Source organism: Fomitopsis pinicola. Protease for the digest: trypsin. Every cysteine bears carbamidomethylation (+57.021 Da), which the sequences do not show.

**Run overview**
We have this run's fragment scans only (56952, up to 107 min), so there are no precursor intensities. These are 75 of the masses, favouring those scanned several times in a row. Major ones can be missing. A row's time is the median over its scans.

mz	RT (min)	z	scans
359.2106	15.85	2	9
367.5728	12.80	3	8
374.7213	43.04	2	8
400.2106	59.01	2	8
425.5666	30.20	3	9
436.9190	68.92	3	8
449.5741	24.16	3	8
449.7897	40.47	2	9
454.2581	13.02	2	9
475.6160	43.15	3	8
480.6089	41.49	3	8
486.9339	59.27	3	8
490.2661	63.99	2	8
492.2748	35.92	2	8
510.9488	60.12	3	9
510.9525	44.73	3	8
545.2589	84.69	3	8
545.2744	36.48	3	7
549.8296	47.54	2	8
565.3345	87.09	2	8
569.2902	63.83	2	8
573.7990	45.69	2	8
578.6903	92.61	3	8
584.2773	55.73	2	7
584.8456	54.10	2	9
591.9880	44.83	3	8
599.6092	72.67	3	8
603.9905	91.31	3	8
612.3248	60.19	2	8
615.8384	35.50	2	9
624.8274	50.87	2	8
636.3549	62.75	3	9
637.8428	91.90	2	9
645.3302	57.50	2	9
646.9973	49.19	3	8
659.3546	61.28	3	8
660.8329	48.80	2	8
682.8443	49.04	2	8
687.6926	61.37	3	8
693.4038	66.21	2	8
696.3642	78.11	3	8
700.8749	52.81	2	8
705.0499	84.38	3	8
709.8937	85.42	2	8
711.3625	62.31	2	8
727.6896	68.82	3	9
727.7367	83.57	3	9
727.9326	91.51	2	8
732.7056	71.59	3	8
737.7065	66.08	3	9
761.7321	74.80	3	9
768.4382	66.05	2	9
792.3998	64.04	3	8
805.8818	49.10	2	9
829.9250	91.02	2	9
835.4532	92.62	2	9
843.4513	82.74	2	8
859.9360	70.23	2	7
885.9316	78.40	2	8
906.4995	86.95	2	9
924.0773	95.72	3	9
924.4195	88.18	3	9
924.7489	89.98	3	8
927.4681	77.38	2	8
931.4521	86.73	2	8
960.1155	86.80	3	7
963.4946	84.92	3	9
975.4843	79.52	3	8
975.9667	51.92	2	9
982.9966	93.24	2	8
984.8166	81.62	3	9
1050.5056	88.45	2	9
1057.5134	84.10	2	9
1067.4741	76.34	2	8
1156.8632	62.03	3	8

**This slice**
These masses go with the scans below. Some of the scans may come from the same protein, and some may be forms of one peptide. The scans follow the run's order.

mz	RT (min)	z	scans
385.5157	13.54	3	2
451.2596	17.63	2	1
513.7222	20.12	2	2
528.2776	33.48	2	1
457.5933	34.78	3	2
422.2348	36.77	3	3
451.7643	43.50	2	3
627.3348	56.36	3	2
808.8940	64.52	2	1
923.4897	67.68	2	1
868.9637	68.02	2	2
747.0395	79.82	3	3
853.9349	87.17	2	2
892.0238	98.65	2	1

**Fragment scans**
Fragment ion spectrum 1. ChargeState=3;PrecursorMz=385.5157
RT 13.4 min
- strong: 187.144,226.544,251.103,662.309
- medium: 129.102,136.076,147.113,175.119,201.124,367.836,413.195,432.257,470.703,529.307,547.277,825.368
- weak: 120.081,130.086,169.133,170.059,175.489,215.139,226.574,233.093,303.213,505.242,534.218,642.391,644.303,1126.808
Sequences that fit:
#1 TIDYDDERK, 0.99
Ions assigned:
ion	m/z
y1	147.113
y2	303.213
y3	432.257
y4	547.277
y5	662.309
y6	825.368
y6++	413.195
y7++	470.703
b2	215.139
y1-H2O	129.102
y1-NH3	130.086
y5-H2O	644.303
a2	187.144
immonium Y	136.076

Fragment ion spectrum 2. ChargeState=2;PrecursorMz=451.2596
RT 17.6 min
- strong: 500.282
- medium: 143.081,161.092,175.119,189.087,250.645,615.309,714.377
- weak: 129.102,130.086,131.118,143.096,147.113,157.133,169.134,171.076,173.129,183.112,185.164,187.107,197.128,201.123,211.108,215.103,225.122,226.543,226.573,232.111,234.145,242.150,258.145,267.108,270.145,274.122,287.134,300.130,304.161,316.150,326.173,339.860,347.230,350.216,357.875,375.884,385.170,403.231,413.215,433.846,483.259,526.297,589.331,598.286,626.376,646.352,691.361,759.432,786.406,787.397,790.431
Sequences that fit:
#1 AALGNQISK, 0.90
Ions assigned:
ion	m/z
y1	147.113
y2	234.145
y3	347.230
y5	589.331
y6	646.352
y7	759.432
b2	143.081
y1-H2O	129.102
y1-NH3	130.086
Probable second peptide in the scan: STVDPVER/2 at m/z 451.73, with y1 175.119, b2 189.087, y2 304.161, y3 403.231, y4 500.282, y5 615.309, y6 714.377

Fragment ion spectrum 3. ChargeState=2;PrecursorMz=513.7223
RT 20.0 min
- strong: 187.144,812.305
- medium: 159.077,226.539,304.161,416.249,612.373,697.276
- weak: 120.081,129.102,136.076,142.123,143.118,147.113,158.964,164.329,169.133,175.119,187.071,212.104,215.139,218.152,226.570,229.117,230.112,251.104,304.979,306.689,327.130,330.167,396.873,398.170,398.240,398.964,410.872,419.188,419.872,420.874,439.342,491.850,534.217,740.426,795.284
Relative to scan 1, the neutral mass is about 128.10 Da lighter. Recurring here: scan 1's b2. Moved by the same mass: that scan's y2 to 175.119 (y1 here), y3 to 304.161 (y2 here), y4 to 419.188 (y3 here), y5 to 534.217 (y4 here), y6 to 697.276 (y5 here).
Sequences that fit:
#1 TIDYDDER, 0.99
Ions assigned:
ion	m/z
y1	175.119
y2	304.161
y3	419.188
y4	534.217
y5	697.276
y6	812.305
b2	215.139
b3	330.167
y6-NH3	795.284
a2	187.144
internal ID	229.117
immonium Y	136.076

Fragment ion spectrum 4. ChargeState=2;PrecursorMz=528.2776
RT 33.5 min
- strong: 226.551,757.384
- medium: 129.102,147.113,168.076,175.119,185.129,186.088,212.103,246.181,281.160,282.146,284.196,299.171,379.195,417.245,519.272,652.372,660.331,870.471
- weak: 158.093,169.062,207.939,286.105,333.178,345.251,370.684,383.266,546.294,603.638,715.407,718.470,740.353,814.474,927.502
Sequences that fit:
#1 QGLPNELER, 0.99
Ions assigned:
ion	m/z
y1	175.119
y3	417.245
y4	546.294
y5	660.331
y6	757.384
y6++	379.195
y7	870.471
y8	927.502
b2	186.088
b3	299.171
y6-NH3	740.353
y6-NH3++	370.684
b2-H2O	168.076
b2-NH3	169.062
b3-H2O	281.160
b3-NH3	282.146
a2	158.093
precursor-H2O++	519.272
internal PN	212.103

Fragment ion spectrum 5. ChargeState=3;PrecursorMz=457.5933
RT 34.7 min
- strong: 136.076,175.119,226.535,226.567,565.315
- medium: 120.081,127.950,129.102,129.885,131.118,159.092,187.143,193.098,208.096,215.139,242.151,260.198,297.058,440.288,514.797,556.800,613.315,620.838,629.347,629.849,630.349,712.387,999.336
Sequences that fit:
#1 IQTLWVANNRR, 0.95
Ions assigned:
ion	m/z
y1	175.119
y5	630.349
y8++	514.797
y9++	565.315
y10++	629.347
b2	242.151
y5-NH3	613.315
y6-NH3	712.387
y9-NH3++	556.800
y10-NH3++	620.838
immonium W	159.092
y10++ M+1	629.849

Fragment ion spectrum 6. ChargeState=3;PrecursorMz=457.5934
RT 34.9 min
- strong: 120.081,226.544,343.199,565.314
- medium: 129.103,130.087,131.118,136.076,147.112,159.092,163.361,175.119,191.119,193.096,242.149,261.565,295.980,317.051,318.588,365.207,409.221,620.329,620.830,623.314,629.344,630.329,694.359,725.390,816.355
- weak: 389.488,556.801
The same precursor as scan 5 and at about the same time. Shared peaks include scan 5's b2, y1, y9++ and y10++.
Sequences that fit:
#1 IQTLWVANNRR, 0.90
Ions assigned:
ion	m/z
y1	175.119
y6++	365.207
y9++	565.314
y10++	629.344
b2	242.149
b3	343.199
y9-NH3++	556.801
y10-H2O++	620.329
y10-NH3++	620.830
immonium W	159.092

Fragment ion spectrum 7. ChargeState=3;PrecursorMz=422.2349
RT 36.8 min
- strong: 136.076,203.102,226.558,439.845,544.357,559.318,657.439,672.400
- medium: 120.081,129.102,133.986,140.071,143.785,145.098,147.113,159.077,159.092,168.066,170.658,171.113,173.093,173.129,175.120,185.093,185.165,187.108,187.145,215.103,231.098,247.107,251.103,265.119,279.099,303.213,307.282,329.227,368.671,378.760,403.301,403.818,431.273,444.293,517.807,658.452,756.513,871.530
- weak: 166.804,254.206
Sequences that fit:
#1 TEYDVILQKR, 0.99
Ions assigned:
ion	m/z
y1	175.120
y2	303.213
y3	431.273
y4	544.357
y5	657.439
y5++	329.227
y6	756.513
y6++	378.760
y7	871.530
y8++	517.807
b2	231.098
a2	203.102
immonium Y	136.076

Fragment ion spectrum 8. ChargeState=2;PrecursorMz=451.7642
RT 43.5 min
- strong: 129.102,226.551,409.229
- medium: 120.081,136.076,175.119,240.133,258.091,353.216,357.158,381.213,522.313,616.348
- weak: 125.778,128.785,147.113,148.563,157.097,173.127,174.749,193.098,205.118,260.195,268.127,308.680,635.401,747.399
Sequences that fit:
#1 (-17.03)-QGVLLPHR, 0.99
Ions assigned:
ion	m/z
y1	175.119
y3	409.229
y4	522.313
y5	635.401
b3	268.127
b4	381.213
a3	240.133
a4	353.216

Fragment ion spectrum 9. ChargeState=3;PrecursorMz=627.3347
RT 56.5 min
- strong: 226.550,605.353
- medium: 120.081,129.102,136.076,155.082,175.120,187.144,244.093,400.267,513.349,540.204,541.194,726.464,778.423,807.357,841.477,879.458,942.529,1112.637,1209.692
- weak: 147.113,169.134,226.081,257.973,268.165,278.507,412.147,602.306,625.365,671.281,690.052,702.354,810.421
Sequences that fit:
#1 QGENEIPGLTDNVLPKR, 0.99
Ions assigned:
ion	m/z
y1	175.120
y3	400.267
y4	513.349
y6	726.464
y7	841.477
y8	942.529
y10	1112.637
y11	1209.692
y11++	605.353
b4-NH3	412.147
b5-H2O	540.204
b5-NH3	541.194
b8-H2O	807.357
internal PG	155.082
internal EN-H2O	226.081
internal EN	244.093
internal IPG	268.165

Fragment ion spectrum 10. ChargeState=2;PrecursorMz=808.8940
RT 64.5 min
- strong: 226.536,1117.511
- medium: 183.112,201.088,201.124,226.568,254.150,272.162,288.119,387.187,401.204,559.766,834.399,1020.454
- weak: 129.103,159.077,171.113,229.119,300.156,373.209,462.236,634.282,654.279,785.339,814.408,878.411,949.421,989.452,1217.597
Sequences that fit:
#1 ISAEVPADSLGDEWK, 0.99
Ions assigned:
ion	m/z
y3	462.236
y5	634.282
y7	834.399
y8	949.421
y9	1020.454
y10	1117.511
b2	201.124
b3	272.162
b4	401.204
y1-H2O	129.103
b2-H2O	183.112
b3-H2O	254.150
a4	373.209
internal SA	159.077
internal LG	171.113
internal AE	201.088
internal EV	229.119
internal SAE	288.119
internal AEV	300.156
internal SAEV	387.187

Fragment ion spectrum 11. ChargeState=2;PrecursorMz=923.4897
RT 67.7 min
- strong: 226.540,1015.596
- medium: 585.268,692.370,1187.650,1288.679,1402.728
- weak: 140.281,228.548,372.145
Sequences that fit:
#1 AASTLNTGDPLISPYVAR, 0.90
Ions assigned:
ion	m/z
y6	692.370
y9	1015.596
y11	1187.650
y12	1288.679
y13	1402.728

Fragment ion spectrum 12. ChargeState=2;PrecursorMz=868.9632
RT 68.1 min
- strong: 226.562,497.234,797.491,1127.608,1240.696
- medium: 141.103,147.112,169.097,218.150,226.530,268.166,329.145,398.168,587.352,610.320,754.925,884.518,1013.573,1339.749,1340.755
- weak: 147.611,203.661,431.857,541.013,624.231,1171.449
Sequences that fit:
#1 GGDPAVINESPLGQALAK, 0.99
Ions assigned:
ion	m/z
y1	147.112
y2	218.150
y6	587.352
y8	797.491
y9	884.518
y10	1013.573
y11	1127.608
y12	1240.696
y13	1339.749
b5	398.168
b6	497.234
b7	610.320
internal PA-CO	141.103
internal PA	169.097
internal PAV	268.166
y13 M+1	1340.755

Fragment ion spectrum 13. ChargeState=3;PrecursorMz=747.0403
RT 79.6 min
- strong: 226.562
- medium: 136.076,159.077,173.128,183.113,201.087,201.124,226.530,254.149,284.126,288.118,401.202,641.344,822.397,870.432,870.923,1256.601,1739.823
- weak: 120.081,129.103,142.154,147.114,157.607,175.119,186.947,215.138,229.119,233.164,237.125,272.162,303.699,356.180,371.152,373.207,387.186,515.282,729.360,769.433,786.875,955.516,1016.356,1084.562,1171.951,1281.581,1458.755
Compared with scan 10, this peptide measures about 622.33 Da heavier. Recurring here: that scan's b2, b3 and b4. Moved by the same mass: scan 10's y3 to 1084.562 (y8 here), y5 to 1256.601 (y10 here), y10 to 1739.823 (y15 here).
Sequences that fit:
#1 ISAEVPADSLGDEWKGYVFR, 0.99
Ions assigned:
ion	m/z
y1	175.119
y5	641.344
y6	769.433
y7	955.516
y8	1084.562
y10	1256.601
y15	1739.823
b2	201.124
b3	272.162
b4	401.202
b9	870.432
b2-H2O	183.113
b3-H2O	254.149
a2	173.128
a4	373.207
internal PAD	284.126
internal SAE	288.118
internal SAEV	387.186
immonium F	120.081
immonium Y	136.076

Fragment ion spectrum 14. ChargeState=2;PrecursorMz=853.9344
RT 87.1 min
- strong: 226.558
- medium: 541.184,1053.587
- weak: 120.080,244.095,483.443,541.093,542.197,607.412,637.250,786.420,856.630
Sequences that fit:
#1 (-17.03)-QGENEIPGLTDNVLPK, 0.60
Ions assigned:
ion	m/z
y7	786.420
y10	1053.587
b5	541.184
b6-NH3	637.250

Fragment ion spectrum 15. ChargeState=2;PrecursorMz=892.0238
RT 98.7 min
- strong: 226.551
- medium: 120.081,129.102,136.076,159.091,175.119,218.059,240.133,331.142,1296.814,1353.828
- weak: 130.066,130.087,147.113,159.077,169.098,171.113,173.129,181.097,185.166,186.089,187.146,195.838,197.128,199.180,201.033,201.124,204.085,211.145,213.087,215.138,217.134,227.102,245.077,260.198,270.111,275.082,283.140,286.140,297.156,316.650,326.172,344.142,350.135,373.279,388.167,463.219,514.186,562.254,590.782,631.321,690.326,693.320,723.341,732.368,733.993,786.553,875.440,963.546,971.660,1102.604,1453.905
Sequences that fit:
#1 GCIVGPDISVLSLVIIK, 0.99
Ions assigned:
ion	m/z
y1	147.113
y2	260.198
y3	373.279
y9	971.660
y12	1296.814
y13	1353.828
b2	218.059
b3	331.142
y1-H2O	129.102
y1-NH3	130.087
internal GPD	270.111
internal PDI	326.172

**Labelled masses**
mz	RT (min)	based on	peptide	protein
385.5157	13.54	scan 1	TIDYDDERK	40S ribosomal protein S6 (S8FVF2)
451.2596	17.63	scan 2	AALGNQISK	Enhancer of mRNA-decapping protein 4 WD40 repeat region domain-containing protein (S8ESN7)
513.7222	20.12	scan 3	TIDYDDER	40S ribosomal protein S6 (S8FVF2)
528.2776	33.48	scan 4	QGLPNELER	Enhancer of mRNA-decapping protein 4 WD40 repeat region domain-containing protein (S8ESN7)
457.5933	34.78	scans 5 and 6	IQTLWVANNRR	Enhancer of mRNA-decapping protein 4 WD40 repeat region domain-containing protein (S8ESN7)
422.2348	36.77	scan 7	TEYDVILQKR	40S ribosomal protein S6 (S8FVF2)
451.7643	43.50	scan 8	(-17.03)-QGVLLPHR	40S ribosomal protein S6 (S8FVF2)
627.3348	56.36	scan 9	QGENEIPGLTDNVLPKR	40S ribosomal protein S6 (S8FVF2)
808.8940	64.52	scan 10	ISAEVPADSLGDEWK	40S ribosomal protein S6 (S8FVF2)
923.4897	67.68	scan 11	AASTLNTGDPLISPYVAR	Enhancer of mRNA-decapping protein 4 WD40 repeat region domain-containing protein (S8ESN7)
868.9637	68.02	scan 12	GGDPAVINESPLGQALAK	Enhancer of mRNA-decapping protein 4 WD40 repeat region domain-containing protein (S8ESN7)
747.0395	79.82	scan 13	ISAEVPADSLGDEWKGYVFR	40S ribosomal protein S6 (S8FVF2)
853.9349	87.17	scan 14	(-17.03)-QGENEIPGLTDNVLPK (uncertain)	40S ribosomal protein S6 (S8FVF2), if the peptide is right
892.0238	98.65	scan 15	GCIVGPDISVLSLVIIK	40S ribosomal protein S6 (S8FVF2)

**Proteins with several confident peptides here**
- Scans 1, 3, 7, 8, 9, 10, 13 and 15: 8 peptides of 40S ribosomal protein S6 (FOMPIDRAFT_1022987, S8FVF2, Fomitopsis schrenkii). These scans cover residues 15-23, 32-51, 65-72, 99-132 and 210-219 of its 239 residues. Scan 14 may belong here too.
- Scans 2, 4, 5, 6, 11 and 12: 5 peptides of Enhancer of mRNA-decapping protein 4 WD40 repeat region domain-containing protein (FOMPIDRAFT_1026825, S8ESN7, Fomitopsis schrenkii). These scans cover residues 708-718, 919-936, 1024-1032, 1040-1048 and 1314-1331 of its 1373 residues.